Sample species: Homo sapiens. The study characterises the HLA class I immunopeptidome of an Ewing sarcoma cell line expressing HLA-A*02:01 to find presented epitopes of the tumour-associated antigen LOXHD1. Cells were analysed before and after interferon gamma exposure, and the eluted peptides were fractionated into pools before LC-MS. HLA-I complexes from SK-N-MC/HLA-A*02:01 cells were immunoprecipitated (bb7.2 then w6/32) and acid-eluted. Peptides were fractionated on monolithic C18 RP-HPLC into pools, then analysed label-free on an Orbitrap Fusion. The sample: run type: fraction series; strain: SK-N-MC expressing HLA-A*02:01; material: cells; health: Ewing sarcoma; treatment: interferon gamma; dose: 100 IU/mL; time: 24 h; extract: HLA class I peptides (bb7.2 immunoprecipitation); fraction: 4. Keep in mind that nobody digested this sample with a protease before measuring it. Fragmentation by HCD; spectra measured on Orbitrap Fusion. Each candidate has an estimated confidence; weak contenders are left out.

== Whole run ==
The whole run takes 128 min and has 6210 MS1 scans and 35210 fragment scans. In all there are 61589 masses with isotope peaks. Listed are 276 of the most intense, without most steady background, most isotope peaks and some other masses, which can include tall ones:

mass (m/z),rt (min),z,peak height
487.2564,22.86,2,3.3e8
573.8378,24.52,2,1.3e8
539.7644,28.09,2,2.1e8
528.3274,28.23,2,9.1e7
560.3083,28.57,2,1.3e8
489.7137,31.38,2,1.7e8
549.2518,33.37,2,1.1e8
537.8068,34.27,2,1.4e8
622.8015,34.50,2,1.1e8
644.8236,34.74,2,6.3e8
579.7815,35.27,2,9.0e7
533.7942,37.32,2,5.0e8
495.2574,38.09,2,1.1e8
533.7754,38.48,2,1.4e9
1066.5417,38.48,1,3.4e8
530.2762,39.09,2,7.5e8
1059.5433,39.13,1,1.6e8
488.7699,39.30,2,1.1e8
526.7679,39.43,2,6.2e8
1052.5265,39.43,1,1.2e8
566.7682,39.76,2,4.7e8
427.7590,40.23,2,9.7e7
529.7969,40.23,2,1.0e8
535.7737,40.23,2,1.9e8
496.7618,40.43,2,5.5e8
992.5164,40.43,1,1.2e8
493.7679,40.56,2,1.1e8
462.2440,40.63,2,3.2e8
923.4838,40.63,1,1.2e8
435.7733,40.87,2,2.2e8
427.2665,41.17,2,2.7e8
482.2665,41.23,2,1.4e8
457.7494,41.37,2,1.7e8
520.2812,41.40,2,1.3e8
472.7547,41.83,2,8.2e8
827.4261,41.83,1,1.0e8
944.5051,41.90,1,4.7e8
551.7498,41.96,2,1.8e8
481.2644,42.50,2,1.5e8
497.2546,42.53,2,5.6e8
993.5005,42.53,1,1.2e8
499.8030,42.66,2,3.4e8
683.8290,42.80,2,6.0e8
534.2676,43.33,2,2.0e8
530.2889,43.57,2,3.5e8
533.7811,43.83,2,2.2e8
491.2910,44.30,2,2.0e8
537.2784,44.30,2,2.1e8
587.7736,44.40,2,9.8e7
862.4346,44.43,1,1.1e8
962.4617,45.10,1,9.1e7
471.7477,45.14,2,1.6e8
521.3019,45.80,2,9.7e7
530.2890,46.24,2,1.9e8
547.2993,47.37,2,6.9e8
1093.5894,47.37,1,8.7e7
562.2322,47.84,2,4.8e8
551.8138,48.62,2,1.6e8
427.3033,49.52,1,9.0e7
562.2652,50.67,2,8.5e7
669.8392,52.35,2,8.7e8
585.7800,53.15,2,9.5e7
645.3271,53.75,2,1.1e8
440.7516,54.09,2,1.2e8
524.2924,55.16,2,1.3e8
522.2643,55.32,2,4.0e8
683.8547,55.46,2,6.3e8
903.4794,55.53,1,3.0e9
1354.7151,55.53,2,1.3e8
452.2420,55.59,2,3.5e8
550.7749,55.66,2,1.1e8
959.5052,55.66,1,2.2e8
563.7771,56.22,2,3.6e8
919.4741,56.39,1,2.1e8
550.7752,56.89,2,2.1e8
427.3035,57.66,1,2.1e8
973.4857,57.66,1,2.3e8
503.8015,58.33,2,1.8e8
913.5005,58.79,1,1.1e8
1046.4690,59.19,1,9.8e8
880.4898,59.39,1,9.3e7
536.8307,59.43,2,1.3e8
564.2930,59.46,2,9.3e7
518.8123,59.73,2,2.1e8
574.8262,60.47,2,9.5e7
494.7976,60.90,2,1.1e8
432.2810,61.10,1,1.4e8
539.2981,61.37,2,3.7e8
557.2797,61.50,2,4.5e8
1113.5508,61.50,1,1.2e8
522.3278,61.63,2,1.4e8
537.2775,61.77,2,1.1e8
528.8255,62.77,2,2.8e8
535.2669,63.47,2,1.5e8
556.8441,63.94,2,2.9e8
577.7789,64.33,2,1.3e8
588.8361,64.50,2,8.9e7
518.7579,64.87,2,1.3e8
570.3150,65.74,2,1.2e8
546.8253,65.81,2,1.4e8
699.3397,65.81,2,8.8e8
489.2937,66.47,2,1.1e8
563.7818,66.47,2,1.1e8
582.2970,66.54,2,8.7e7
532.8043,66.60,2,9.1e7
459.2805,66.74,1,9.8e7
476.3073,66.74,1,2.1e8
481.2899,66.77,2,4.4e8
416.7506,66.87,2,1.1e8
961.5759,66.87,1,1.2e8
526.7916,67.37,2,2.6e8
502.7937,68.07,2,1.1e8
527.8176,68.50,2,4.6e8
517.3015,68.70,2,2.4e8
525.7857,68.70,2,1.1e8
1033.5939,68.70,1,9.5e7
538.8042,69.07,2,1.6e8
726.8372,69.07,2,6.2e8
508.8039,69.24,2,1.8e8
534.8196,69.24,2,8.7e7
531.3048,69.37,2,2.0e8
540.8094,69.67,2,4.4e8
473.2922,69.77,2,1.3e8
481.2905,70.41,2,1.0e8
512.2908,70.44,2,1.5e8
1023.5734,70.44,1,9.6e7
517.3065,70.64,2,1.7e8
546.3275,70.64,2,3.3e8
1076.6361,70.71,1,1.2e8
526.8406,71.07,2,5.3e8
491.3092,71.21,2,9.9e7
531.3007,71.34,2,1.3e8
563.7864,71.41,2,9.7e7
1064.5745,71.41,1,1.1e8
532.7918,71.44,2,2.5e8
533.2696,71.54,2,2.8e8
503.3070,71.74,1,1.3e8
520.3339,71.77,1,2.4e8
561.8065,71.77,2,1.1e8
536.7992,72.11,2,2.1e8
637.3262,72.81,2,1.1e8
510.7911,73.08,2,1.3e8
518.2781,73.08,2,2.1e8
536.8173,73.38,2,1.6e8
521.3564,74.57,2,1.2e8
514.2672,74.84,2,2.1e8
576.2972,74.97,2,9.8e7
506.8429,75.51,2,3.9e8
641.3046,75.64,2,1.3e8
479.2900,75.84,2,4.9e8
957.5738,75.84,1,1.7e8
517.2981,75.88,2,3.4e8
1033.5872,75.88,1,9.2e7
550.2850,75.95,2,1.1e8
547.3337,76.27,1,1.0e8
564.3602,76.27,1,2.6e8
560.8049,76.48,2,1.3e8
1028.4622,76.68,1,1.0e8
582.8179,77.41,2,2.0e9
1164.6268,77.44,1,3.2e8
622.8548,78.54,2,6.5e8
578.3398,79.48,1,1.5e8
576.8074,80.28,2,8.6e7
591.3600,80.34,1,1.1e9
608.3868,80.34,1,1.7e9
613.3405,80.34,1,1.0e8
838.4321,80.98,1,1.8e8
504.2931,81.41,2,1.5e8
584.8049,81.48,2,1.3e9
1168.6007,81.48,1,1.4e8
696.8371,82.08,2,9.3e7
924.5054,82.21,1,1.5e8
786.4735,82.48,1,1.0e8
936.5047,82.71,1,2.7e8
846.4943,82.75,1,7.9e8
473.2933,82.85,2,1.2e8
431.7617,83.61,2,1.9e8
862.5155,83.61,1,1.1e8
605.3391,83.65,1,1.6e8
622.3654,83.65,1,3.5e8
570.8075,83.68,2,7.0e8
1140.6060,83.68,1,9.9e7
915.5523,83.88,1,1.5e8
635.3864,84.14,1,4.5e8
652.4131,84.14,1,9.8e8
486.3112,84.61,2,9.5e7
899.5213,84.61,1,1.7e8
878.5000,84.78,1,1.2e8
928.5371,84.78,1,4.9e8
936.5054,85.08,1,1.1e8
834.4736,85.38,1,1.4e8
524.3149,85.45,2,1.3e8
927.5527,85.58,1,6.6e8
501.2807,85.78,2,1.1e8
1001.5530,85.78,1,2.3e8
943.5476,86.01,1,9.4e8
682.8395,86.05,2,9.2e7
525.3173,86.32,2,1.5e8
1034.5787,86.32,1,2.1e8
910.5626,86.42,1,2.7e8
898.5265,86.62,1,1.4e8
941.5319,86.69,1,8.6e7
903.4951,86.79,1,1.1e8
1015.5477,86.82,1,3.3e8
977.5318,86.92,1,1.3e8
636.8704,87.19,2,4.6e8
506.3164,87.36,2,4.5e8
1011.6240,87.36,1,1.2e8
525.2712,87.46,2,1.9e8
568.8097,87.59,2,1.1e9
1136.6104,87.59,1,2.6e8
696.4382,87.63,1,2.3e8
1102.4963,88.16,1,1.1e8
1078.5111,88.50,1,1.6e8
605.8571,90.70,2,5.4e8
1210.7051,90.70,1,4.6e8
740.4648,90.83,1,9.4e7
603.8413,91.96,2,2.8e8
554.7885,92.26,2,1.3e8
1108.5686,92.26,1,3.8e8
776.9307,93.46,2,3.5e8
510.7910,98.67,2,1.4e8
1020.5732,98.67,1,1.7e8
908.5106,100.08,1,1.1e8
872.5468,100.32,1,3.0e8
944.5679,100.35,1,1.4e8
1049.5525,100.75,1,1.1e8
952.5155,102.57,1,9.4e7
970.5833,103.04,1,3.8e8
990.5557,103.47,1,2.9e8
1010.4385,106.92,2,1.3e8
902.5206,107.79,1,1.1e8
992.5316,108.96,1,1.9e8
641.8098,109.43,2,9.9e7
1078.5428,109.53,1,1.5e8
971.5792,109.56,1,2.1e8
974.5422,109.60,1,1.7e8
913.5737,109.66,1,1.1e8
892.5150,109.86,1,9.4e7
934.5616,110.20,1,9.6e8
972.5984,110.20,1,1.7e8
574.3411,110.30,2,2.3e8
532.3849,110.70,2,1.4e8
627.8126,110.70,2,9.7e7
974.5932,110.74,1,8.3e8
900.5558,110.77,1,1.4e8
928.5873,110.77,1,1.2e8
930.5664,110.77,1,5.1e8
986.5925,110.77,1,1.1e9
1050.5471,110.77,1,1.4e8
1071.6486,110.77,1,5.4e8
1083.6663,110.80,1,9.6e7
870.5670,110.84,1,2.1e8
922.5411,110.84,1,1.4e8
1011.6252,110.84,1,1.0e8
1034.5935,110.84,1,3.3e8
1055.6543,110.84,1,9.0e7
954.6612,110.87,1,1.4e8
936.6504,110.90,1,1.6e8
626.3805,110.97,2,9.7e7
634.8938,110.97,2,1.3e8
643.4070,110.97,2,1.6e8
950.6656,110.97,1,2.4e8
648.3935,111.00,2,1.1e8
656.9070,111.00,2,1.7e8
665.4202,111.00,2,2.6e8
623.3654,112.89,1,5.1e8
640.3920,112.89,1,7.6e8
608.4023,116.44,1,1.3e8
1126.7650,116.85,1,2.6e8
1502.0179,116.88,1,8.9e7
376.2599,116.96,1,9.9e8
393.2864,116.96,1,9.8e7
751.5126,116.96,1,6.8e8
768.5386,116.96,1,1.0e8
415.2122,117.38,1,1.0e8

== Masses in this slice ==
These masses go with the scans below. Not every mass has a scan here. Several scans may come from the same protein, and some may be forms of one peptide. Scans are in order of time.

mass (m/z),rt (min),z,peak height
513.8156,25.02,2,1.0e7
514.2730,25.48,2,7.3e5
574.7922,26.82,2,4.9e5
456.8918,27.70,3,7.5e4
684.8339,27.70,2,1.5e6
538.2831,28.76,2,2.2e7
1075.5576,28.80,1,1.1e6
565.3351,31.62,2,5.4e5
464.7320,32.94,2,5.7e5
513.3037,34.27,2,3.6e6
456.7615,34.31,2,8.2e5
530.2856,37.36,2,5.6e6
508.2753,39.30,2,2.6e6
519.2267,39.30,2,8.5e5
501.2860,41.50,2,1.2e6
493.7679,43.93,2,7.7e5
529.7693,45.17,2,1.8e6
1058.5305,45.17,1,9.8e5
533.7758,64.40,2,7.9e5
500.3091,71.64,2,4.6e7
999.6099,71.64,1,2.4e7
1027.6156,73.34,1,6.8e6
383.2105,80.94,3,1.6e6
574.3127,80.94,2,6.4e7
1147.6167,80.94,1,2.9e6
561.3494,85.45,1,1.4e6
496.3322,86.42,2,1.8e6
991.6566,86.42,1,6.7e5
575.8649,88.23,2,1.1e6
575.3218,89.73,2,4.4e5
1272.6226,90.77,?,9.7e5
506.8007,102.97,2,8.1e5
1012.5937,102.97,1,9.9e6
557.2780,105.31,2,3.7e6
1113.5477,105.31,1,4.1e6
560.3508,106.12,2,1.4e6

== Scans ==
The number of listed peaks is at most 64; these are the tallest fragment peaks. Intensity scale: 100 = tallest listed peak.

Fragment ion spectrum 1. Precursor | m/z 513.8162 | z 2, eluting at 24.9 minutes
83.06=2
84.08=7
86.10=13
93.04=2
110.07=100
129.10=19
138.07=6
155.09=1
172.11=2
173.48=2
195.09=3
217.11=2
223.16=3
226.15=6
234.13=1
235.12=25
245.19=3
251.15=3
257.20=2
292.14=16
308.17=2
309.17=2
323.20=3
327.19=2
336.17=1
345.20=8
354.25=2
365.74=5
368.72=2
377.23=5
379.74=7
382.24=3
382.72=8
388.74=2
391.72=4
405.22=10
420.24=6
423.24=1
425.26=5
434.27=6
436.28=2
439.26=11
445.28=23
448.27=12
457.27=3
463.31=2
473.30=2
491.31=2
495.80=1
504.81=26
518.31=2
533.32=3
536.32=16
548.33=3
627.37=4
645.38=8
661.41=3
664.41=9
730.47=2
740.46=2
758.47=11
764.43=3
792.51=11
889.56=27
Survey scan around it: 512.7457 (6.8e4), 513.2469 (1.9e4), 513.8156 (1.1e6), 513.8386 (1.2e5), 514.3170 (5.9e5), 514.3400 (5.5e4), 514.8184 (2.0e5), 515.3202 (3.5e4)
ID: HPKKPGHIL, almost certain
Source protein: Guanylate-binding protein 1 (GBP1, P32455)
Peak labels: 84.08 [imm(K-NH3)], 86.10 [imm(L/I)], 110.07 [imm(H)], 195.09 [int. GH], 217.11 [b2-H2O], 223.16 [int. HI-CO], 226.15 [int. PK], 235.12 [b2], 245.19 [y2], 251.15 [int. HI], 257.20 [int. KK], 292.14 [int. PGH], 308.17 [int. GHI], 323.20 [b6++], 345.20 [b3-H2O], 354.25 [int. PKK], 382.24 [y3], 382.72 [b7-H2O++], 391.72 [b7++], 405.22 [int. PGHI], 420.24 [int. KPGH], 439.26 [y4], 445.28 [y8++], 448.27 [b8++], 463.31 [a4], 473.30 [b4-H2O], 491.31 [b4], 504.81 [precursor-H2O++], 536.32 [y5], 627.37 [b6-H2O], 645.38 [b6], 664.41 [y6], 764.43 [b7-H2O], 792.51 [y7], 889.56 [y8]

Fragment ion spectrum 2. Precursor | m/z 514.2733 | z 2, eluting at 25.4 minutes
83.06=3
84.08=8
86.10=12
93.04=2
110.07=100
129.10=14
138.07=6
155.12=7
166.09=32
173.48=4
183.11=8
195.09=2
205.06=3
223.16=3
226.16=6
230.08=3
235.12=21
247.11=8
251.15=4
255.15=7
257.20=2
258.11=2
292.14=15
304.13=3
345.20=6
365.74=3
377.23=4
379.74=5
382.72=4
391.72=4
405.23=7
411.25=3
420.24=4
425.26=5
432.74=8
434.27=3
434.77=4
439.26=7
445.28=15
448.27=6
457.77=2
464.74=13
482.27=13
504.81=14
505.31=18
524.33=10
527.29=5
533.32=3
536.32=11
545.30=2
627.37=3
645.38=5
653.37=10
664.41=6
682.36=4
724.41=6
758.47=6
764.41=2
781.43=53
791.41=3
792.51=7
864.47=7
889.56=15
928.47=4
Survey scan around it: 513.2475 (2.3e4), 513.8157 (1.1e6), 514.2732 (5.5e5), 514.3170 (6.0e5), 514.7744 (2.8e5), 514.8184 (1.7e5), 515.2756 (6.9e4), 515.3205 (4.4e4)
ID: VM[Oxidation]GAEIRHV, about even; else VM[Oxidation]GAELRHV, about even
I/L variants: identical fragment masses.
Source protein: Myosin light polypeptide 6 (MYL6, P60660) (or a close relative)
Peak labels for the leading candidate: 86.10 [imm(L/I)], 110.07 [imm(H)], 183.11 [b2-CH4SO], 247.11 [b2], 255.15 [y2], 258.11 [int. GAE], 304.13 [b3], 411.25 [y3], 432.74 [y8-CH4SO++], 464.74 [y8++], 482.27 [precursor-CH4SO++], 524.33 [y4], 653.37 [y5], 724.41 [y6], 764.41 [y7-NH3], 781.43 [y7], 864.47 [y8-CH4SO], 928.47 [y8]
Probably co-isolated: HPKKPGHIL, 2+, precursor 513.81. Ions: 235.12 [b2], 536.32 [y5], 645.38 [b6], 664.41 [y6], 792.51 [y7], 889.56 [y8]

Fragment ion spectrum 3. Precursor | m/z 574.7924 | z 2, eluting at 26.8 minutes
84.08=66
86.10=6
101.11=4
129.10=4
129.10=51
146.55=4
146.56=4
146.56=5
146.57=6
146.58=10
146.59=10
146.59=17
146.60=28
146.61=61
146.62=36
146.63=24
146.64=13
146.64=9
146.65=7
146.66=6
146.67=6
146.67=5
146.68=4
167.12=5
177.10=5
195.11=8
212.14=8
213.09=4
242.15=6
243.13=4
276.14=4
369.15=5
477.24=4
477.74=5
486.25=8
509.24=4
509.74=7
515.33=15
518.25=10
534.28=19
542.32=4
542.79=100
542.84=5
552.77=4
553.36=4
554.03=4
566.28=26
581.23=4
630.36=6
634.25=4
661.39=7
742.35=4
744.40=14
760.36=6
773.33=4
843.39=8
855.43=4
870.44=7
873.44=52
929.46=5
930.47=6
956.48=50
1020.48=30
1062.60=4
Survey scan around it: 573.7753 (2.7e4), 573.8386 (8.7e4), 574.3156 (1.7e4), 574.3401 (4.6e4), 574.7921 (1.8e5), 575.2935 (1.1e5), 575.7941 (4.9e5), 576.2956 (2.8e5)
ID: KM[Oxidation]ENDRVQL, almost certain
Source protein: Guanylate-binding protein 1 (GBP1, P32455)
Peak labels: 84.08 [imm(K-NH3)], 86.10 [imm(L/I)], 101.11 [a1], 212.14 [b2-CH4SO], 242.15 [y2-H2O], 243.13 [y2-NH3], 276.14 [b2], 509.24 [b8++], 515.33 [y4], 542.79 [precursor-CH4SO++], 566.28 [precursor-NH3++], 630.36 [y5], 634.25 [b5], 744.40 [y6], 773.33 [b6-NH3], 855.43 [y7-H2O], 873.44 [y7], 956.48 [y8-CH4SO], 1020.48 [y8]

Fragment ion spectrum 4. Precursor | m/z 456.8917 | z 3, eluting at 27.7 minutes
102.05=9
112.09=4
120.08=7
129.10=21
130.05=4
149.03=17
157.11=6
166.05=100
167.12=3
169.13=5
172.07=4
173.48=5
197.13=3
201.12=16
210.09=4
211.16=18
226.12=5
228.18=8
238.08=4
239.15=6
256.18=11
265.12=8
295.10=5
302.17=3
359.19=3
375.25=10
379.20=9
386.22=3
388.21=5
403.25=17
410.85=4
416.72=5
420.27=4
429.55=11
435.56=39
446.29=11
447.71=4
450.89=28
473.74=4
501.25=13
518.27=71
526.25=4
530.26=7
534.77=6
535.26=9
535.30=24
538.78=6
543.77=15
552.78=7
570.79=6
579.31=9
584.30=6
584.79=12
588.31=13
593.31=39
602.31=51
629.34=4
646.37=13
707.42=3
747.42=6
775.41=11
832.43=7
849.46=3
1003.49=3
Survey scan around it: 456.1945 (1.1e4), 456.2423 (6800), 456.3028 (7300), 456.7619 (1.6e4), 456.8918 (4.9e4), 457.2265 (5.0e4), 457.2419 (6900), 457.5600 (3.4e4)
ID: RVFDKEGNGTVM[Oxidation], almost certain
Source protein: Myosin light polypeptide 6 (MYL6, P60660) (or a close relative)
Peak labels: 102.05 [imm(E)], 112.09 [imm(R-NH3)], 120.08 [b2-NH3++], 166.05 [y1], 172.07 [int. GN], 201.12 [y2-CH4SO], 228.18 [a2], 239.15 [b2-NH3], 256.18 [b2], 265.12 [y2], 302.17 [y3-CH4SO], 359.19 [y4-CH4SO], 375.25 [a3], 379.20 [b6-H2O++], 386.22 [b3-NH3], 388.21 [b6++], 403.25 [b3], 416.72 [b7++], 435.56 [precursor-CH4SO+++], 450.89 [precursor-H2O+++], 473.74 [b8++], 501.25 [b4-NH3], 518.27 [b4], 543.77 [b10-H2O++], 552.78 [b10++], 593.31 [b11-H2O++], 602.31 [b11++], 629.34 [b5-NH3], 646.37 [b5], 747.42 [a6], 775.41 [b6], 832.43 [b7], 1003.49 [b9]

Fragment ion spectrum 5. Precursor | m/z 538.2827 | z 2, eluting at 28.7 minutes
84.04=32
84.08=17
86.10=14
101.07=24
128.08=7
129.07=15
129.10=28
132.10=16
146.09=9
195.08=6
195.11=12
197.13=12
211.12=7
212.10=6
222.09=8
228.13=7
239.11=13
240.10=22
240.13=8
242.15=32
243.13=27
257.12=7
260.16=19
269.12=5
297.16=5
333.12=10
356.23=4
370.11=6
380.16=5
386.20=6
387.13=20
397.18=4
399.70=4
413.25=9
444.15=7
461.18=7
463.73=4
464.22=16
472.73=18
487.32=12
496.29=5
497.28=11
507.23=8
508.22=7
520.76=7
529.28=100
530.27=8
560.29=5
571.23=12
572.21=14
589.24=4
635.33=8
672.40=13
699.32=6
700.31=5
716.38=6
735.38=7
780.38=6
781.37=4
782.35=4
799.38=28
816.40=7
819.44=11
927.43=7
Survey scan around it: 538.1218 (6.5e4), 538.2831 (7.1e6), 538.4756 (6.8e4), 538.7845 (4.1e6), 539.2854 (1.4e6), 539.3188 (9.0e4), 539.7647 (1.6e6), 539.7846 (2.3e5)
ID: QQM[Oxidation]GQKVQL, almost certain
Source protein: Guanylate-binding protein 1 (GBP1, P32455) (or a close relative)
Peak labels: 84.04 [imm(Q-NH3)], 84.08 [imm(K-NH3)], 86.10 [imm(L/I)], 101.07 [a1], 132.10 [y1], 228.13 [int. VQ], 239.11 [b2-H2O], 240.10 [b2-NH3], 242.15 [y2-H2O], 243.13 [y2-NH3], 257.12 [b2], 260.16 [y2], 333.12 [int. QM[Oxidation]G], 356.23 [int. QKV], 387.13 [b3-NH3], 397.18 [b4-CH4SO], 399.70 [b7-H2O++], 413.25 [int. GQKV], 444.15 [b4-NH3], 461.18 [b4], 463.73 [b8-H2O++], 464.22 [b8-NH3++], 472.73 [b8++], 487.32 [y4], 529.28 [precursor-H2O++], 571.23 [b5-H2O], 572.21 [b5-NH3], 589.24 [b5], 672.40 [y6], 699.32 [b6-H2O], 700.31 [b6-NH3], 799.38 [b7-NH3], 816.40 [b7], 819.44 [y7], 927.43 [b8-NH3]

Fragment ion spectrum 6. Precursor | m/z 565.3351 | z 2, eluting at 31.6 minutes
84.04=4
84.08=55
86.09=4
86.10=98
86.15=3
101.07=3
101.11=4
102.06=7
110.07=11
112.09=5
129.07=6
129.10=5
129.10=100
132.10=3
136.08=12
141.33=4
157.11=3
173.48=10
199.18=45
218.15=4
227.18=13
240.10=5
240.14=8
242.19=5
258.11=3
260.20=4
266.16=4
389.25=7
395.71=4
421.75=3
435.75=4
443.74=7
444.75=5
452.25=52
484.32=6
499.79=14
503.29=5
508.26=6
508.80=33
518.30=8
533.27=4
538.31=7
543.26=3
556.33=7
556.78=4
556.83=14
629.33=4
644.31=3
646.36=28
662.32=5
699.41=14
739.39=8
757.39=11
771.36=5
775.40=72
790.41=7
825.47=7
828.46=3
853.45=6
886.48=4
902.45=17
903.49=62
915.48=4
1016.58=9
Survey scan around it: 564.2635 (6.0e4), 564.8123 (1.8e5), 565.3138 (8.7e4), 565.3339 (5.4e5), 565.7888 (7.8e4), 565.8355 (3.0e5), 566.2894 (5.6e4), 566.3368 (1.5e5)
ID: LLKEQERTL, almost certain
Source protein: Guanylate-binding protein 1 (GBP1, P32455)
Peak labels: 84.04 [imm(E-H2O)], 84.08 [imm(K-NH3)], 86.10 [imm(L/I)], 101.07 [imm(Q)], 101.11 [imm(K)], 102.06 [imm(E)], 112.09 [imm(R-NH3)], 132.10 [y1], 199.18 [a2], 227.18 [b2], 240.10 [int. EQ-H2O], 242.19 [int. LK], 258.11 [int. EQ], 389.25 [y3], 443.74 [y7-NH3++], 452.25 [y7++], 484.32 [b4], 499.79 [b8++], 508.80 [y8++], 518.30 [y4], 543.26 [int. EQER], 556.33 [precursor-H2O++], 556.83 [precursor-NH3++], 629.33 [y5-NH3], 646.36 [y5], 757.39 [y6-H2O], 775.40 [y6], 903.49 [y7], 1016.58 [y8]

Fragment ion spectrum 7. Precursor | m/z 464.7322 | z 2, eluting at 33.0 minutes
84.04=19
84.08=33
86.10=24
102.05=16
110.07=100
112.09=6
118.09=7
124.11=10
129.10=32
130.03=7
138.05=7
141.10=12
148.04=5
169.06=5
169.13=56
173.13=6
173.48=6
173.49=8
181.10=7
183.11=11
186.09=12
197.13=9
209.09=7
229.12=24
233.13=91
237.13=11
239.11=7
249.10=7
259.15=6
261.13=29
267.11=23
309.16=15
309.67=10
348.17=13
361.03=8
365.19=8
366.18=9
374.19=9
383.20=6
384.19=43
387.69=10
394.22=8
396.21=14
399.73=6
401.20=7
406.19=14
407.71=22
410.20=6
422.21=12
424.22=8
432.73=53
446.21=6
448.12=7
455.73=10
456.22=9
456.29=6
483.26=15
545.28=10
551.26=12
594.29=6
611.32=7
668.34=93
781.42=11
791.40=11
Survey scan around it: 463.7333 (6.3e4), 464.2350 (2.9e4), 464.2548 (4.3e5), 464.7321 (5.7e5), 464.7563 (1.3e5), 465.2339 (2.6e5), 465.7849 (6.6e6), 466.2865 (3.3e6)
ID: M[Oxidation]LGQVHEV, almost certain
Source protein: Collagen alpha-1(XVIII) chain (COL18A1, P39060)
Peak labels: 84.04 [imm(E-H2O)], 86.10 [imm(L/I)], 102.05 [imm(E)], 110.07 [imm(H)], 118.09 [y1], 186.09 [int. GQ], 197.13 [b2-CH4SO], 229.12 [y2-H2O], 233.13 [a2], 237.13 [int. VH], 239.11 [int. HE-CO], 249.10 [int. HE-H2O], 261.13 [b2], 267.11 [int. HE], 366.18 [y3-H2O], 384.19 [y3], 406.19 [b7++], 422.21 [int. GQVH], 432.73 [precursor-CH4SO++], 446.21 [b4], 455.73 [precursor-H2O++], 456.22 [precursor-NH3++], 483.26 [y4], 545.28 [b5], 594.29 [y5-NH3], 611.32 [y5], 668.34 [y6], 781.42 [y7]

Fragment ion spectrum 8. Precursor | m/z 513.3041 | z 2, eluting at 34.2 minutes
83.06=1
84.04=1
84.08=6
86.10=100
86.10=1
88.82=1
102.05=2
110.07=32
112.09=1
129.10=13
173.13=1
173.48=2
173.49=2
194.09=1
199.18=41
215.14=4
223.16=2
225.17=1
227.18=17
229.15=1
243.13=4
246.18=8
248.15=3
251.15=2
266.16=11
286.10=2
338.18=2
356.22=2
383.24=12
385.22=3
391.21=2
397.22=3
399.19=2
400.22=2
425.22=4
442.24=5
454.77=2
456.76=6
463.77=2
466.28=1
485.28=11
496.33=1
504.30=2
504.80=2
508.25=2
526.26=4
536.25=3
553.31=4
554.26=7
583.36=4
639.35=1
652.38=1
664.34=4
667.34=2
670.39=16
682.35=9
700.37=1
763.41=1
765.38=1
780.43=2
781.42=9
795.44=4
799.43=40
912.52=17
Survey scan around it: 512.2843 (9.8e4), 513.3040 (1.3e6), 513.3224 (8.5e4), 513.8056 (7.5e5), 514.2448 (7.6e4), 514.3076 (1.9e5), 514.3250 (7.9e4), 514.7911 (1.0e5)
ID: ILESSLHKV, almost certain
Source protein: Breast cancer type 2 susceptibility protein (BRCA2, P51587)
Peak labels: 84.04 [imm(E-H2O)], 84.08 [imm(K-NH3)], 86.10 [imm(L/I)], 102.05 [imm(E)], 110.07 [imm(H)], 199.18 [a2], 215.14 [int. LE-CO], 223.16 [int. LH-CO], 227.18 [b2], 229.15 [y2-NH3], 243.13 [int. LE], 246.18 [y2], 251.15 [int. LH], 266.16 [int. HK], 338.18 [int. SLH], 356.22 [b3], 383.24 [y3], 391.21 [y7-H2O++], 400.22 [y7++], 425.22 [int. SSLH], 454.77 [b8++], 456.76 [y8++], 466.28 [int. SLHK], 496.33 [y4], 504.30 [precursor-H2O++], 583.36 [y5], 652.38 [y6-H2O], 670.39 [y6], 780.43 [b7], 781.42 [y7-H2O], 799.43 [y7], 912.52 [y8]

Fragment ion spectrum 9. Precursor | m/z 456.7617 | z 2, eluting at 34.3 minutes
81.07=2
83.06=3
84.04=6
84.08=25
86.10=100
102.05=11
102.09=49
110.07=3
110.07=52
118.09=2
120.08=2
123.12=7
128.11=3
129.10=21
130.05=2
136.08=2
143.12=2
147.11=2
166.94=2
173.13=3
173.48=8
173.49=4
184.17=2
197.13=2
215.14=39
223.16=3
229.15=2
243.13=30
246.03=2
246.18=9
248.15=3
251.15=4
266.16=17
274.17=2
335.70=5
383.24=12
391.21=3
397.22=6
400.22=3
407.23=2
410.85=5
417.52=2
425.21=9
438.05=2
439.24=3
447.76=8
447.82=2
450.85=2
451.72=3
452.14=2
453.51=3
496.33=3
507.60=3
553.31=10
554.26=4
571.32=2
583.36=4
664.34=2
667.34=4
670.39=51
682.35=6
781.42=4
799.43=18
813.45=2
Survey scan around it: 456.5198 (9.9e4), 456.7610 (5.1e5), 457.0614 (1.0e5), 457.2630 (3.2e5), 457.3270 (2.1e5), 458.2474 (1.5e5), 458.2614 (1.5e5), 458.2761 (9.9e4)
Against scan 8, the neutral mass is about 113.08 Da lighter. Shared peaks include scan 8's y2, y3, y4, y5, y6, y7 and y7++. Shifted by that mass: that scan's b3 to 243.13 (b2 here), b7 to 667.34 (b6 here).
ID: LESSLHKV, almost certain
Source protein: Breast cancer type 2 susceptibility protein (BRCA2, P51587)
Peak labels: 84.04 [imm(E-H2O)], 84.08 [imm(K-NH3)], 86.10 [imm(L/I)], 102.05 [imm(E)], 110.07 [imm(H)], 118.09 [y1], 215.14 [a2], 223.16 [int. LH-CO], 229.15 [y2-NH3], 243.13 [b2], 246.18 [y2], 251.15 [int. LH], 266.16 [int. HK], 335.70 [y6++], 383.24 [y3], 391.21 [y7-H2O++], 400.22 [y7++], 425.21 [int. SSLH], 447.76 [precursor-H2O++], 496.33 [y4], 583.36 [y5], 667.34 [b6], 670.39 [y6], 781.42 [y7-H2O], 799.43 [y7]

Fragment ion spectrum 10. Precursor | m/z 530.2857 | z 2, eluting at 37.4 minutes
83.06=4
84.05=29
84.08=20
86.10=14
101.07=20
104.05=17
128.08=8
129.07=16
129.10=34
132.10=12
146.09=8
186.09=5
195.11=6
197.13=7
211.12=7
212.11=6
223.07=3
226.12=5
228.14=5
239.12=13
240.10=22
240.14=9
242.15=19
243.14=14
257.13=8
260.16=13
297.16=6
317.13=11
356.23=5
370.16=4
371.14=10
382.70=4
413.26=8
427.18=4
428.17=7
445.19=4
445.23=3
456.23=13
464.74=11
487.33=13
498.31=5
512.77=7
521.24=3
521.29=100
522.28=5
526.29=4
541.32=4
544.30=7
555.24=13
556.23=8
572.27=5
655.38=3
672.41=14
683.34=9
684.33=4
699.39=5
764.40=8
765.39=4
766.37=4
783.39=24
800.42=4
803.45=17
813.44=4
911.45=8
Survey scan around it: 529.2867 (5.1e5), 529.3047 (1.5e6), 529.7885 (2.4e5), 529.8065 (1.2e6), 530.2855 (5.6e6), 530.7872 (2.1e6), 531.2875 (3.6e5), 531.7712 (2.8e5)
Relative to scan 5, this peptide measures about 15.99 Da lighter. Shared peaks include scan 5's b2, y1, y2, y4 and y6. Shifted by that mass, divided by the ion's charge: scan 5's b4 to 445.19, b7 to 800.42, b8++ to 464.74, y7 to 803.45.
ID: QQMGQKVQL, almost certain
Source protein: Guanylate-binding protein 1 (GBP1, P32455) (or a close relative)
Peak labels: 84.05 [imm(Q-NH3)], 84.08 [imm(K-NH3)], 86.10 [imm(L/I)], 101.07 [a1], 104.05 [imm(M)], 132.10 [y1], 186.09 [int. GQ], 228.14 [int. VQ], 239.12 [b2-H2O], 240.10 [b2-NH3], 242.15 [y2-H2O], 243.14 [y2-NH3], 257.13 [b2], 260.16 [y2], 317.13 [int. QMG], 356.23 [int. QKV], 370.16 [b3-H2O], 371.14 [b3-NH3], 413.26 [int. GQKV], 427.18 [b4-H2O], 428.17 [b4-NH3], 445.19 [b4], 445.23 [int. MGQK], 456.23 [b8-NH3++], 464.74 [b8++], 487.33 [y4], 521.29 [precursor-H2O++], 555.24 [b5-H2O], 556.23 [b5-NH3], 655.38 [y6-NH3], 672.41 [y6], 683.34 [b6-H2O], 783.39 [b7-NH3], 800.42 [b7], 803.45 [y7], 911.45 [b8-NH3]

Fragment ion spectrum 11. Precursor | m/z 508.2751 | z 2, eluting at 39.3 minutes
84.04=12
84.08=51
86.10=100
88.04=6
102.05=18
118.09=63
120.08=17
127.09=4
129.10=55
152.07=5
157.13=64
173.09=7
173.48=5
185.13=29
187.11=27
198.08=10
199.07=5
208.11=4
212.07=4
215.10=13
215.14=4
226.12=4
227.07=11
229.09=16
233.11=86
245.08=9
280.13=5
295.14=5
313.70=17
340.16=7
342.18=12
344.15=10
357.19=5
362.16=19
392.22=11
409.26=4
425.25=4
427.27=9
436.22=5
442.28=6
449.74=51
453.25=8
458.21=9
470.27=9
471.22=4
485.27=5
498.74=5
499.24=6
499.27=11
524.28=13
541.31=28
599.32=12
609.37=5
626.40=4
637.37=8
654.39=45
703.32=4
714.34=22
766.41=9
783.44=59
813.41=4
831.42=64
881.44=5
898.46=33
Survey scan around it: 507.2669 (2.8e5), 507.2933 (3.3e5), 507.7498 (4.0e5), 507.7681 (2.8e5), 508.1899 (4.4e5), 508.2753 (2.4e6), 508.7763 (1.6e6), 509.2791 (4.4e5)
ID: ALKNNIEDV, almost certain
Source protein: Cyclin-G-associated kinase (GAK, O14976)
Peak labels: 84.04 [imm(E-H2O)], 84.08 [imm(K-NH3)], 86.10 [imm(L/I)], 88.04 [imm(D)], 102.05 [imm(E)], 118.09 [y1], 157.13 [a2], 185.13 [b2], 215.10 [y2-H2O], 227.07 [int. ED-H2O], 229.09 [int. NN], 233.11 [y2], 245.08 [int. ED], 342.18 [int. NNI], 344.15 [y3-H2O], 357.19 [int. KNN], 362.16 [y3], 392.22 [b7++], 409.26 [b4-H2O], 427.27 [b4], 449.74 [b8++], 470.27 [int. LKNN], 471.22 [int. NNIE], 499.27 [precursor-H2O++], 524.28 [b5-NH3], 541.31 [b5], 626.40 [a6], 637.37 [b6-NH3], 654.39 [b6], 703.32 [y6], 766.41 [b7-NH3], 783.44 [b7], 813.41 [y7-H2O], 831.42 [y7], 881.44 [b8-NH3], 898.46 [b8]

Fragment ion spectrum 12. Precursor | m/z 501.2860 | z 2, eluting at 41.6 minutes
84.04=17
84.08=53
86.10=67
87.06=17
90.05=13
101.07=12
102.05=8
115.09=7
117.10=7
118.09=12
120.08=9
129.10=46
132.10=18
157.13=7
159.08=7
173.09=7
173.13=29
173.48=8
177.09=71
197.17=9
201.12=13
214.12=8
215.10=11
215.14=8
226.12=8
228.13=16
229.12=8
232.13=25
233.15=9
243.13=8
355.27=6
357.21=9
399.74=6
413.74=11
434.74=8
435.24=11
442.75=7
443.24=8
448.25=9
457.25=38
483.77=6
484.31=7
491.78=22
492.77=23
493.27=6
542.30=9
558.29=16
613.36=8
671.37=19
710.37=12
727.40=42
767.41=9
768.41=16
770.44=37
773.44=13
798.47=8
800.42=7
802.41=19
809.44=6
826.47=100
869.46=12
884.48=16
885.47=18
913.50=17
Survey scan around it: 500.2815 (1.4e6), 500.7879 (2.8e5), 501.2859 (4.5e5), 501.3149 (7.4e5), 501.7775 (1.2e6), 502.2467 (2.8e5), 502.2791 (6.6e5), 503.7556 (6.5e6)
ID: KTAQEIVNV, highly likely
Source protein: Transcription initiation factor TFIID subunit 1 (TAF1, P21675)
Peak labels: 84.04 [imm(E-H2O)], 84.08 [imm(K-NH3)], 86.10 [imm(L/I)], 87.06 [imm(N)], 101.07 [imm(Q)], 102.05 [imm(E)], 118.09 [y1], 214.12 [y2-H2O], 215.10 [y2-NH3], 232.13 [y2], 442.75 [b8++], 492.77 [precursor-NH3++], 558.29 [b5], 671.37 [b6], 770.44 [b7], 884.48 [b8]
Probably co-isolated: KLLEENVSA, 2+, precursor 501.78. Ions: 90.05 [y1], 177.09 [y2], 355.27 [b3], 484.31 [b4], 613.36 [b5], 727.40 [b6], 826.47 [b7], 913.50 [b8]

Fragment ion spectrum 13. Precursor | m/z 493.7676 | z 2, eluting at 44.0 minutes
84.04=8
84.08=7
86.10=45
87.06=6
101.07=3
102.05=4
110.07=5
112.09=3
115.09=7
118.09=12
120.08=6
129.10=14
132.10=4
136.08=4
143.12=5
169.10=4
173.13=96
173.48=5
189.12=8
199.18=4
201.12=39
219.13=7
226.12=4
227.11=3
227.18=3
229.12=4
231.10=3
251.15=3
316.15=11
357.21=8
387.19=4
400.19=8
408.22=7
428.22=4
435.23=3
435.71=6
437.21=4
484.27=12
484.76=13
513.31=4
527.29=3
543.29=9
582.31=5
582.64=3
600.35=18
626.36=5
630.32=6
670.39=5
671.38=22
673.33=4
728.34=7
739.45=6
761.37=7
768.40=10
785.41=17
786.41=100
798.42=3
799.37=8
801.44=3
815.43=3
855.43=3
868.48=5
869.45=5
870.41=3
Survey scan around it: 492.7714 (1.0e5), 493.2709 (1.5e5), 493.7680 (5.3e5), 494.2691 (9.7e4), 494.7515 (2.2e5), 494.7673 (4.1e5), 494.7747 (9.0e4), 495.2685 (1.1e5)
ID: SLDASRPAGL, almost certain
Source protein: Transcription cofactor vestigial-like protein 4 (VGLL4, Q14135)
Peak labels: 86.10 [imm(L/I)], 112.09 [imm(R-NH3)], 132.10 [y1], 169.10 [int. PA], 173.13 [a2], 189.12 [y2], 201.12 [b2], 226.12 [int. PAG], 229.12 [int. LD], 316.15 [b3], 357.21 [y4], 387.19 [b4], 428.22 [b9++], 484.76 [precursor-H2O++], 513.31 [y5], 600.35 [y6], 630.32 [b6], 671.38 [y7], 768.40 [y8-H2O], 786.41 [y8], 798.42 [b8], 855.43 [b9]

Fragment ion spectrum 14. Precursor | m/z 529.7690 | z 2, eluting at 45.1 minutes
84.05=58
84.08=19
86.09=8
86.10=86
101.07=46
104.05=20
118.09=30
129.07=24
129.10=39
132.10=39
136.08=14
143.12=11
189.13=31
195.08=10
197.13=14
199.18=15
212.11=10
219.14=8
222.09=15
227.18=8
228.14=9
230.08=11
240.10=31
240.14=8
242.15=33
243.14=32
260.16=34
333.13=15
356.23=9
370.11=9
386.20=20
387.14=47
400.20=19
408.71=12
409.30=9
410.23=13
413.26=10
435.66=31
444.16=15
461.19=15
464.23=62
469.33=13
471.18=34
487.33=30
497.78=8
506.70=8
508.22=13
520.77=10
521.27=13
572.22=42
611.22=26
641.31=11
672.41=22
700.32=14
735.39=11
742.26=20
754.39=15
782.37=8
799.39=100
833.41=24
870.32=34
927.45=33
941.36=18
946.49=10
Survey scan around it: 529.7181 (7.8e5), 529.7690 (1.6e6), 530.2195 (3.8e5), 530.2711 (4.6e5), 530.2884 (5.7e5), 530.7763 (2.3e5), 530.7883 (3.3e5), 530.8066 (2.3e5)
Compared with scan 5, the neutral mass is about 17.03 Da lighter. The peaks in common include that scan's y1, y2, y4 and y6. Moved by the same mass, divided by the ion's charge: scan 5's b2 to 240.10, b4 to 444.16, b5 to 572.22, b7 to 799.39, b8++ to 464.23.
ID: [Gln->pyro-Glu]-QQM[Oxidation]GQKVQL, almost certain
Source protein: Guanylate-binding protein 1 (GBP1, P32455) (or a close relative)
Peak labels: 84.05 [a1], 84.08 [imm(K-NH3)], 86.10 [imm(L/I)], 101.07 [imm(Q)], 104.05 [imm(M)], 132.10 [y1], 212.11 [a2], 222.09 [b2-H2O], 228.14 [int. VQ], 240.10 [b2], 242.15 [y2-H2O], 243.14 [y2-NH3], 260.16 [y2], 333.13 [int. QM[Oxidation]G], 356.23 [int. QKV], 370.11 [b3-NH3], 387.14 [b3], 400.20 [b7++], 410.23 [y7++], 413.26 [int. GQKV], 444.16 [b4], 461.19 [int. QM[Oxidation]GQ], 464.23 [b8++], 487.33 [y4], 497.78 [precursor-CH4SO++], 508.22 [b5-CH4SO], 520.77 [precursor-H2O++], 521.27 [precursor-NH3++], 572.22 [b5], 672.41 [y6], 700.32 [b6], 735.39 [b7-CH4SO], 782.37 [b7-NH3], 799.39 [b7], 927.45 [b8]
Probably co-isolated: YM[Oxidation]ENGMQAV, 2+, precursor 529.72. Ions: 118.09 [y1], 189.13 [y2], 611.22 [b5], 742.26 [b6], 870.32 [b7], 941.36 [b8]

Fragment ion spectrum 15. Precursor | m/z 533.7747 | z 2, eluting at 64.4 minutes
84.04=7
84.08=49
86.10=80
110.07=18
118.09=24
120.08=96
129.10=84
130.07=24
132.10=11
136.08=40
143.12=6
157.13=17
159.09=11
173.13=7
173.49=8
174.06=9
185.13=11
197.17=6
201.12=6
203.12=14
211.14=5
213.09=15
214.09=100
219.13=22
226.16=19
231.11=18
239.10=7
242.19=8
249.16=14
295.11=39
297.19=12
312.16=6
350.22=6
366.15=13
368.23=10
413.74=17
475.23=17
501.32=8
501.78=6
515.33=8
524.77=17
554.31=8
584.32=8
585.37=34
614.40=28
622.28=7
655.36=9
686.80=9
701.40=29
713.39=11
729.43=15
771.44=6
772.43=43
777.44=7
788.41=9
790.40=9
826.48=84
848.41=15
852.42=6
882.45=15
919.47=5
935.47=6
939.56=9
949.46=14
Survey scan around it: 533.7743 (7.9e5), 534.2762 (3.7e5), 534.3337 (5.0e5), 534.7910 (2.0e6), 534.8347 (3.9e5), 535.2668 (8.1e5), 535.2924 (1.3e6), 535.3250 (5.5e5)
ID: FM[Oxidation]APKAWTV, almost certain
Source protein: Bifunctional 3'-phosphoadenosine 5'-phosphosulfate synthase 1 (PAPSS1, O43252)
Peak labels: 84.08 [imm(K-NH3)], 118.09 [y1], 120.08 [imm(F)], 159.09 [imm(W)], 201.12 [y2-H2O], 219.13 [y2], 231.11 [b2-CH4SO], 295.11 [b2], 297.19 [int. APK], 366.15 [b3], 368.23 [int. APKA], 475.23 [b8++], 501.78 [precursor-CH4SO++], 584.32 [int. PKAWT], 701.40 [y6], 772.43 [y7], 848.41 [b7], 919.47 [y8], 949.46 [b8]

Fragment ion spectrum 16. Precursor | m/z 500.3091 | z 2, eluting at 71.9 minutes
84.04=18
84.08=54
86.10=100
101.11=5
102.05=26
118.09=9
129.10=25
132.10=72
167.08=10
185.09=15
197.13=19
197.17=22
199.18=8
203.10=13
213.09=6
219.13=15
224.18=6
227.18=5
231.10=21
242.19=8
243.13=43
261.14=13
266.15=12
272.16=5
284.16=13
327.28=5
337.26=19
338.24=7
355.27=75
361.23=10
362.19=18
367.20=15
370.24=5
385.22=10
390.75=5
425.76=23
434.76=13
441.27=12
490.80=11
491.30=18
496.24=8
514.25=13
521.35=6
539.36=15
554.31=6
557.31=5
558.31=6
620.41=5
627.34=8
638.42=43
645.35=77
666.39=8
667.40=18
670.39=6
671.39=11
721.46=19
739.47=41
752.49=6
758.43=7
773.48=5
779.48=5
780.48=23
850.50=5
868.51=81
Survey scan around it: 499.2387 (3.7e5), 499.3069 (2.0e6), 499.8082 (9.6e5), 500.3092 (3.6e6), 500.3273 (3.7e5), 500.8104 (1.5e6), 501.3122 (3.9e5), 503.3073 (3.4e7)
ID: KLLPSVTEL, almost certain
Source protein: Transcription initiation factor TFIID subunit 1 (TAF1, P21675) (or a close relative)
Peak labels: 84.04 [imm(E-H2O)], 84.08 [imm(K-NH3)], 86.10 [imm(L/I)], 101.11 [a1], 102.05 [imm(E)], 132.10 [y1], 167.08 [int. PS-H2O], 185.09 [int. PS], 199.18 [int. LL-CO], 203.10 [int. TE-CO], 213.09 [int. TE-H2O], 224.18 [b2-H2O], 227.18 [int. LL], 231.10 [int. TE], 242.19 [b2], 243.13 [y2-H2O], 261.14 [y2], 266.15 [int. PSV-H2O], 284.16 [int. PSV], 327.28 [a3], 337.26 [b3-H2O], 338.24 [b3-NH3], 355.27 [b3], 361.23 [b7-H2O++], 362.19 [y3], 370.24 [b7++], 425.76 [b8-H2O++], 434.76 [b8++], 491.30 [precursor-H2O++], 514.25 [int. PSVTE], 521.35 [b5-H2O], 539.36 [b5], 620.41 [b6-H2O], 627.34 [y6-H2O], 638.42 [b6], 645.35 [y6], 721.46 [b7-H2O], 739.47 [b7], 758.43 [y7], 850.50 [b8-H2O], 868.51 [b8]

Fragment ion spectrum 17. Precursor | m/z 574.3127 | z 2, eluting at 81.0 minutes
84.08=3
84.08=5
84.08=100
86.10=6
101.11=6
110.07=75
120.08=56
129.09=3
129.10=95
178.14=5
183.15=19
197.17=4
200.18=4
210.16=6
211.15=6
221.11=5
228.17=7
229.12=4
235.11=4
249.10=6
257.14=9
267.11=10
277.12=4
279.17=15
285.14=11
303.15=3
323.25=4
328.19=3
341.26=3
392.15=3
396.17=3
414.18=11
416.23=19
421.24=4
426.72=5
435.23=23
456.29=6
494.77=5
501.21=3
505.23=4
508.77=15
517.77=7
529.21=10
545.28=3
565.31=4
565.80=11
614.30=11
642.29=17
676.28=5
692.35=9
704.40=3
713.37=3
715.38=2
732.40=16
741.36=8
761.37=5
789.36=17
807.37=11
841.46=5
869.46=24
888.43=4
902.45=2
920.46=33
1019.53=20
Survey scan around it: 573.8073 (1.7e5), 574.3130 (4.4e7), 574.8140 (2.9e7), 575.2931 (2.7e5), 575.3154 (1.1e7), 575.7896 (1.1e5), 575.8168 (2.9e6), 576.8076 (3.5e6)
ID: KVLDFEHFL, almost certain
Source protein: Myosin light polypeptide 6 (MYL6, P60660)
Peak labels: 84.08 [imm(K-NH3)], 86.10 [imm(L/I)], 101.11 [a1], 110.07 [imm(H)], 120.08 [imm(F)], 200.18 [a2], 210.16 [b2-H2O], 211.15 [b2-NH3], 228.17 [b2], 229.12 [int. LD], 249.10 [int. EH-H2O], 257.14 [int. HF-CO], 267.11 [int. EH], 277.12 [int. FE], 279.17 [y2], 285.14 [int. HF], 323.25 [b3-H2O], 328.19 [int. VLD], 341.26 [b3], 392.15 [int. DFE], 396.17 [int. FEH-H2O], 414.18 [int. FEH], 416.23 [y3], 426.72 [b7-NH3++], 435.23 [b7++], 456.29 [b4], 505.23 [int. LDFE], 508.77 [b8++], 529.21 [int. DFEH], 545.28 [y4], 565.31 [precursor-H2O++], 565.80 [precursor-NH3++], 692.35 [y5], 704.40 [a6], 715.38 [b6-NH3], 732.40 [b6], 789.36 [y6-H2O], 807.37 [y6], 841.46 [a7], 869.46 [b7], 902.45 [y7-H2O], 920.46 [y7], 1019.53 [y8]

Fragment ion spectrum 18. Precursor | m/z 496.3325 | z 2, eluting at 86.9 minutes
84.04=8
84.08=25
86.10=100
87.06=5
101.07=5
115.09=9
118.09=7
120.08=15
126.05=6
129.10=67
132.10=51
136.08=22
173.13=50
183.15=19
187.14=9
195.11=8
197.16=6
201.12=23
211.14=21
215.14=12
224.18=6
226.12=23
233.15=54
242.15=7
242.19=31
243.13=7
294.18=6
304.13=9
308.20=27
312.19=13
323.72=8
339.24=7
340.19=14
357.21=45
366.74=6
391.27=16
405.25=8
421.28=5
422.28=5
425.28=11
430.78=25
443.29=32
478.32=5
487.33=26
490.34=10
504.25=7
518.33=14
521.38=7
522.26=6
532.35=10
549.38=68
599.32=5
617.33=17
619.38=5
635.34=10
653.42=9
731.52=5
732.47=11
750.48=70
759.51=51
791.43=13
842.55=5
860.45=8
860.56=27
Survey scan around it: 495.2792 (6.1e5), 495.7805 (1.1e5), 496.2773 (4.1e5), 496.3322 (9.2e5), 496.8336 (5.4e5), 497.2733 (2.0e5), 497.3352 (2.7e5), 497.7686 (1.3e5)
ID: KLPPLPLTL, almost certain
Source protein: Mitochondrial import receptor subunit TOM40 homolog (TOMM40, O96008)
Peak labels: 84.08 [imm(K-NH3)], 86.10 [imm(L/I)], 132.10 [y1], 183.15 [int. LP-CO], 195.11 [int. PP], 211.14 [int. LP], 215.14 [y2-H2O], 224.18 [b2-H2O], 233.15 [y2], 242.19 [b2], 294.18 [int. PLT-H2O], 308.20 [int. LPP], 312.19 [int. PLT], 323.72 [b6++], 339.24 [b3], 405.25 [int. PPLP], 421.28 [int. LPPL], 425.28 [y4-H2O], 430.78 [b8++], 443.29 [y4], 487.33 [precursor-H2O++], 518.33 [int. PPLPL], 521.38 [a5], 532.35 [b5-NH3], 549.38 [b5], 619.38 [int. PPLPLT], 653.42 [y6], 731.52 [a7], 732.47 [y7-H2O], 750.48 [y7], 759.51 [b7], 842.55 [b8-H2O], 860.56 [b8]

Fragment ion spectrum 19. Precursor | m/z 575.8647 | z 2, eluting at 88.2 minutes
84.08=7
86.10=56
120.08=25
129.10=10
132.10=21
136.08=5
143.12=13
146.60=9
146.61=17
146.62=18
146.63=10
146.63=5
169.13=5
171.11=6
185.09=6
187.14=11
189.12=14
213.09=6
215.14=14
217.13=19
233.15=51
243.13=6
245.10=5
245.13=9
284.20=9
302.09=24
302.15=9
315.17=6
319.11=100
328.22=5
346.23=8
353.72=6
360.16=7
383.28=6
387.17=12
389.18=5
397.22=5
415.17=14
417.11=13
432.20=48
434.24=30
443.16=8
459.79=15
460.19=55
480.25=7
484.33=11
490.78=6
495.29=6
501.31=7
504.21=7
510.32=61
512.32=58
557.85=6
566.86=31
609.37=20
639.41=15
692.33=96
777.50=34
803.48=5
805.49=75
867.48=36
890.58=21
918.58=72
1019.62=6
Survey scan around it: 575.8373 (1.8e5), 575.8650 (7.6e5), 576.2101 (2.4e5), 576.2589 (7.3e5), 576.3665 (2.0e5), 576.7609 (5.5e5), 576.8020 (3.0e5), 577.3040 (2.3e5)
ID: RLLEPPVLTL, almost certain
Source protein: Transcription initiation factor TFIID subunit 1 (TAF1, P21675)
Peak labels: 86.10 [imm(L/I)], 132.10 [y1], 215.14 [y2-H2O], 233.15 [y2], 243.13 [int. LE], 328.22 [y3-H2O], 346.23 [y3], 353.72 [b6++], 383.28 [b3], 459.79 [b8++], 484.33 [a4], 495.29 [b4-NH3], 501.31 [b9-H2O++], 510.32 [b9++], 512.32 [b4], 566.86 [precursor-H2O++], 609.37 [b5], 639.41 [y6], 777.50 [a7], 805.49 [b7], 890.58 [a8], 918.58 [b8], 1019.62 [b9]

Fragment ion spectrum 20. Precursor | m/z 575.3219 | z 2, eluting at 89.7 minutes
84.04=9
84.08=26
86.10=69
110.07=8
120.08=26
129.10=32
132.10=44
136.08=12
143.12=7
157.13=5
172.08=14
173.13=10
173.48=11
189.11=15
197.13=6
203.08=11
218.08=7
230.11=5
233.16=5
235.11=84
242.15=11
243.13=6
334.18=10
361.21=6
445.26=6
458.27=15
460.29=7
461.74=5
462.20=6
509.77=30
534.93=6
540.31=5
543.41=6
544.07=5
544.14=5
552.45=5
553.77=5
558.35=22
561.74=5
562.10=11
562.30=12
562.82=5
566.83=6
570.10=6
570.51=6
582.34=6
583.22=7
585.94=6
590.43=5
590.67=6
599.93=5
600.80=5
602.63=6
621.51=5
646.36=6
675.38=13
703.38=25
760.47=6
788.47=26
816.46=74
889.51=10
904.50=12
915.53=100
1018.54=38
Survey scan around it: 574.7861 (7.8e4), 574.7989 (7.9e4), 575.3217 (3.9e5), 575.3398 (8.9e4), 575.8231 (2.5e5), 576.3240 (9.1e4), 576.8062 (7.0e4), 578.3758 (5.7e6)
ID: KLFADAGLVCI, almost certain
Source protein: Bifunctional 3'-phosphoadenosine 5'-phosphosulfate synthase 1 (PAPSS1, O43252) (or a close relative)
Peak labels: 84.08 [imm(K-NH3)], 86.10 [imm(L/I)], 120.08 [imm(F)], 132.10 [y1], 203.08 [int. VC], 235.11 [y2], 242.15 [int. AGL], 334.18 [y3], 458.27 [b9++], 460.29 [b4], 509.77 [b10++], 646.36 [b6], 675.38 [a7], 703.38 [b7], 788.47 [a8], 816.46 [b8], 915.53 [b9], 1018.54 [b10]

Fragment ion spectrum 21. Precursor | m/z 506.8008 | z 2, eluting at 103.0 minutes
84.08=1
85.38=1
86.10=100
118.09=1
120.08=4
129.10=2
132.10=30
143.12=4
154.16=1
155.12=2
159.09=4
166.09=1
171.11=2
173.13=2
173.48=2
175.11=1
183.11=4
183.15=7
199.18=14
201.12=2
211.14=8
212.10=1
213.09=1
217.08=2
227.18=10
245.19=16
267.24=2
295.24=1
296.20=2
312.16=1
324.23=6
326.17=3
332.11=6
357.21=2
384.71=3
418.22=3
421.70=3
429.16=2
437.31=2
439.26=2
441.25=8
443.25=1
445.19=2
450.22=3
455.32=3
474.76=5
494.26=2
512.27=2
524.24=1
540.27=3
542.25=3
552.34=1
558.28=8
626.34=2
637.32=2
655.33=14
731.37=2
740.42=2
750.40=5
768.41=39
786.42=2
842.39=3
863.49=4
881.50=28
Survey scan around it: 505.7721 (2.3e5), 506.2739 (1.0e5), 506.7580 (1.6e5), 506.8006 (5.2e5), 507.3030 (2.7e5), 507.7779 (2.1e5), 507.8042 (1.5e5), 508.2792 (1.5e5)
ID: LLSEDPLLL, almost certain
Source protein: Cyclin-G-associated kinase (GAK, O14976)
Peak labels: 86.10 [imm(L/I)], 132.10 [y1], 173.13 [int. LS-CO], 183.11 [int. LS-H2O], 183.15 [int. PL-CO], 199.18 [a2], 201.12 [int. LS], 211.14 [int. PL], 213.09 [int. DP], 217.08 [int. SE], 227.18 [b2], 245.19 [y2], 296.20 [b3-H2O], 324.23 [int. PLL], 326.17 [int. DPL], 332.11 [int. SED], 429.16 [int. SEDP], 437.31 [y4-H2O], 439.26 [int. DPLL], 443.25 [b4], 445.19 [int. LSED], 455.32 [y4], 540.27 [b5-H2O], 552.34 [y5-H2O], 558.28 [b5], 637.32 [b6-H2O], 655.33 [b6], 740.42 [a7], 750.40 [b7-H2O], 768.41 [b7], 786.42 [y7], 863.49 [b8-H2O], 881.50 [b8]

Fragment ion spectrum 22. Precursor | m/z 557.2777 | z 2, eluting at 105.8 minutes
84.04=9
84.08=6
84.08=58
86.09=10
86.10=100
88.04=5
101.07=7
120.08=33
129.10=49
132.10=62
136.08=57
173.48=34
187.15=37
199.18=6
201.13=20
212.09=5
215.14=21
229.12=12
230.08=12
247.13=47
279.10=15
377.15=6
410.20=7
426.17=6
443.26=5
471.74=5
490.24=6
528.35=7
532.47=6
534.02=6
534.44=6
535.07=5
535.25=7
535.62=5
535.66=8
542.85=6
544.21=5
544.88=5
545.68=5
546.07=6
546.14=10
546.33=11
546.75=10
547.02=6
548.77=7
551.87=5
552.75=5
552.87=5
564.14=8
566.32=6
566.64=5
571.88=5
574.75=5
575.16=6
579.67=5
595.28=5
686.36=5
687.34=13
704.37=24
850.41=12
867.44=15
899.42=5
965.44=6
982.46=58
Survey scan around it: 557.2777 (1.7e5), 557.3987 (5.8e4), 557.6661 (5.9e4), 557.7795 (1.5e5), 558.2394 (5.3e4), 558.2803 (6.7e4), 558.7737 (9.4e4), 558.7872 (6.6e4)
ID: TLIDNFYDL, almost certain
Source protein: AFG1-like ATPase (AFG1L, Q8WV93)
Peak labels: 86.10 [imm(L/I)], 88.04 [imm(D)], 120.08 [imm(F)], 132.10 [y1], 136.08 [imm(Y)], 187.15 [a2], 215.14 [b2], 229.12 [y2-H2O], 230.08 [int. DN], 247.13 [y2], 279.10 [int. YD], 377.15 [int. DNF], 410.20 [y3], 426.17 [int. FYD], 443.26 [b4], 490.24 [int. IDNF], 548.77 [precursor-NH3++], 686.36 [b6-H2O], 687.34 [b6-NH3], 704.37 [b6], 850.41 [b7-NH3], 867.44 [b7], 899.42 [y7], 965.44 [b8-NH3], 982.46 [b8]

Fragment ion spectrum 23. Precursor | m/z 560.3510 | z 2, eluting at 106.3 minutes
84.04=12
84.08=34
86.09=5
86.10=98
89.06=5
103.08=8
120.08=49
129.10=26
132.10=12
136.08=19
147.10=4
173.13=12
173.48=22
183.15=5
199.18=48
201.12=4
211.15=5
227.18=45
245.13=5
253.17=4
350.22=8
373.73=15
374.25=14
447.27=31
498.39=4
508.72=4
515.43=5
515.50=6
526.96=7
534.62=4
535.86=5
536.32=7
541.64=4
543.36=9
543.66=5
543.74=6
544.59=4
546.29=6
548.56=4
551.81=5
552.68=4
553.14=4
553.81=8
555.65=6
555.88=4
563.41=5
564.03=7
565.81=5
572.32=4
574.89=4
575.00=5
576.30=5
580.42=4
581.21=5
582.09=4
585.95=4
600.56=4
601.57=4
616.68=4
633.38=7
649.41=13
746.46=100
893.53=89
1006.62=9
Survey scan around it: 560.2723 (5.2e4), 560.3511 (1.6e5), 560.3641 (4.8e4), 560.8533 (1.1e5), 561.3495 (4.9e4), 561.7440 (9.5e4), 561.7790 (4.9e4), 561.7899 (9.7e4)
ID: ILFPLRFTL, almost certain
Source protein: TELO2-interacting protein 1 homolog (TTI1, O43156)
Peak labels: 86.10 [imm(L/I)], 120.08 [imm(F)], 132.10 [y1], 183.15 [int. PL-CO], 199.18 [a2], 211.15 [int. PL], 227.18 [b2], 245.13 [int. FP], 373.73 [y6++], 374.25 [b3], 447.27 [y7++], 536.32 [y4], 649.41 [y5], 746.46 [y6], 893.53 [y7], 1006.62 [y8]

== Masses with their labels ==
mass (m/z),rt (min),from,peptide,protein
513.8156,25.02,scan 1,HPKKPGHIL,GBP1
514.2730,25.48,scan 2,VM[Oxidation]GAEIRHV (I or L uncertain),MYL6 (or a close relative)
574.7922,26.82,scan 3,KM[Oxidation]ENDRVQL,GBP1
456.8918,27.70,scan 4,RVFDKEGNGTVM[Oxidation],MYL6 (or a close relative)
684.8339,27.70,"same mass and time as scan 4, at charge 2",RVFDKEGNGTVM[Oxidation],MYL6 (or a close relative)
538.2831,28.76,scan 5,QQM[Oxidation]GQKVQL,GBP1 (or a close relative)
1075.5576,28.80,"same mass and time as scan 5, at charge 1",QQM[Oxidation]GQKVQL,GBP1 (or a close relative)
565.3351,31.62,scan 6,LLKEQERTL,GBP1
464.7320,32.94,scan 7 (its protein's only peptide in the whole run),M[Oxidation]LGQVHEV,COL18A1 (rests on one peptide)
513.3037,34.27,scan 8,ILESSLHKV,BRCA2
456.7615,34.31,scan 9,LESSLHKV,BRCA2
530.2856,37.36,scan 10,QQMGQKVQL,GBP1 (or a close relative)
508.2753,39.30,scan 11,ALKNNIEDV,GAK
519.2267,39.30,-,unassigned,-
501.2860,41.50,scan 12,KTAQEIVNV,TAF1
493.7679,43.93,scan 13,SLDASRPAGL,VGLL4
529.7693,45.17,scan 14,[Gln->pyro-Glu]-QQM[Oxidation]GQKVQL,GBP1 (or a close relative)
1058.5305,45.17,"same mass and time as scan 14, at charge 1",[Gln->pyro-Glu]-QQM[Oxidation]GQKVQL,GBP1 (or a close relative)
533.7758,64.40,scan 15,FM[Oxidation]APKAWTV,PAPSS1
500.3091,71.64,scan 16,KLLPSVTEL,TAF1 (or a close relative)
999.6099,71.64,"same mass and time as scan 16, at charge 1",KLLPSVTEL,TAF1 (or a close relative)
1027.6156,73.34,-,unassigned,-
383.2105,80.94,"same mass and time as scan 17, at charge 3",KVLDFEHFL,MYL6
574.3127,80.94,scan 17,KVLDFEHFL,MYL6
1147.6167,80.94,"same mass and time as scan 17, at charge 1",KVLDFEHFL,MYL6
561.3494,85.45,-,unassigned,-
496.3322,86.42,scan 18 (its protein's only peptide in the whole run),KLPPLPLTL,TOMM40 (rests on one peptide)
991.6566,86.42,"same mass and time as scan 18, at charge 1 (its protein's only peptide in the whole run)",KLPPLPLTL,TOMM40 (rests on one peptide)
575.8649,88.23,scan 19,RLLEPPVLTL,TAF1
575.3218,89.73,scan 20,KLFADAGLVCI,PAPSS1 (or a close relative)
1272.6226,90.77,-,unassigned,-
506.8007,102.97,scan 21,LLSEDPLLL,GAK
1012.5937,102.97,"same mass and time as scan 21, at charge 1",LLSEDPLLL,GAK
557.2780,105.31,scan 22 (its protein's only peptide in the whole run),TLIDNFYDL,AFG1L (rests on one peptide)
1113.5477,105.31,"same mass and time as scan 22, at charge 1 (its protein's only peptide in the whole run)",TLIDNFYDL,AFG1L (rests on one peptide)
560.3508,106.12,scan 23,ILFPLRFTL,TTI1

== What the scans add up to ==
- Scans 1, 3, 5, 6, 10 and 14: 4 peptides of Guanylate-binding protein 1 (GBP1, P32455). These scans cover residues 85-93, 337-345 and 534-550 of its 592 residues. 1 of the peptides could also come from a close relative.
- Scans 2, 4 and 17: 3 peptides of Myosin light polypeptide 6 (MYL6, P60660). These scans cover residues 63-71 and 94-112 of its 151 residues. 2 of the peptides could also come from a close relative.
- Scans 8 and 9: 2 peptides of Breast cancer type 2 susceptibility protein (BRCA2, P51587). These scans cover residues 2068-2076 of its 3418 residues.
- Scans 11 and 21: 2 peptides of Cyclin-G-associated kinase (GAK, O14976). These scans cover residues 430-438 and 929-937 of its 1311 residues.
- Scans 12, 16 and 19: 3 peptides of Transcription initiation factor TFIID subunit 1 (TAF1, P21675). These scans cover residues 242-250, 514-523 and 1612-1620 of its 1893 residues. 1 of the peptides could also come from a close relative.
- Scans 15 and 20: 2 peptides of Bifunctional 3'-phosphoadenosine 5'-phosphosulfate synthase 1 (PAPSS1, O43252). These scans cover residues 118-128 and 605-613 of its 624 residues. 1 of the peptides could also come from a close relative.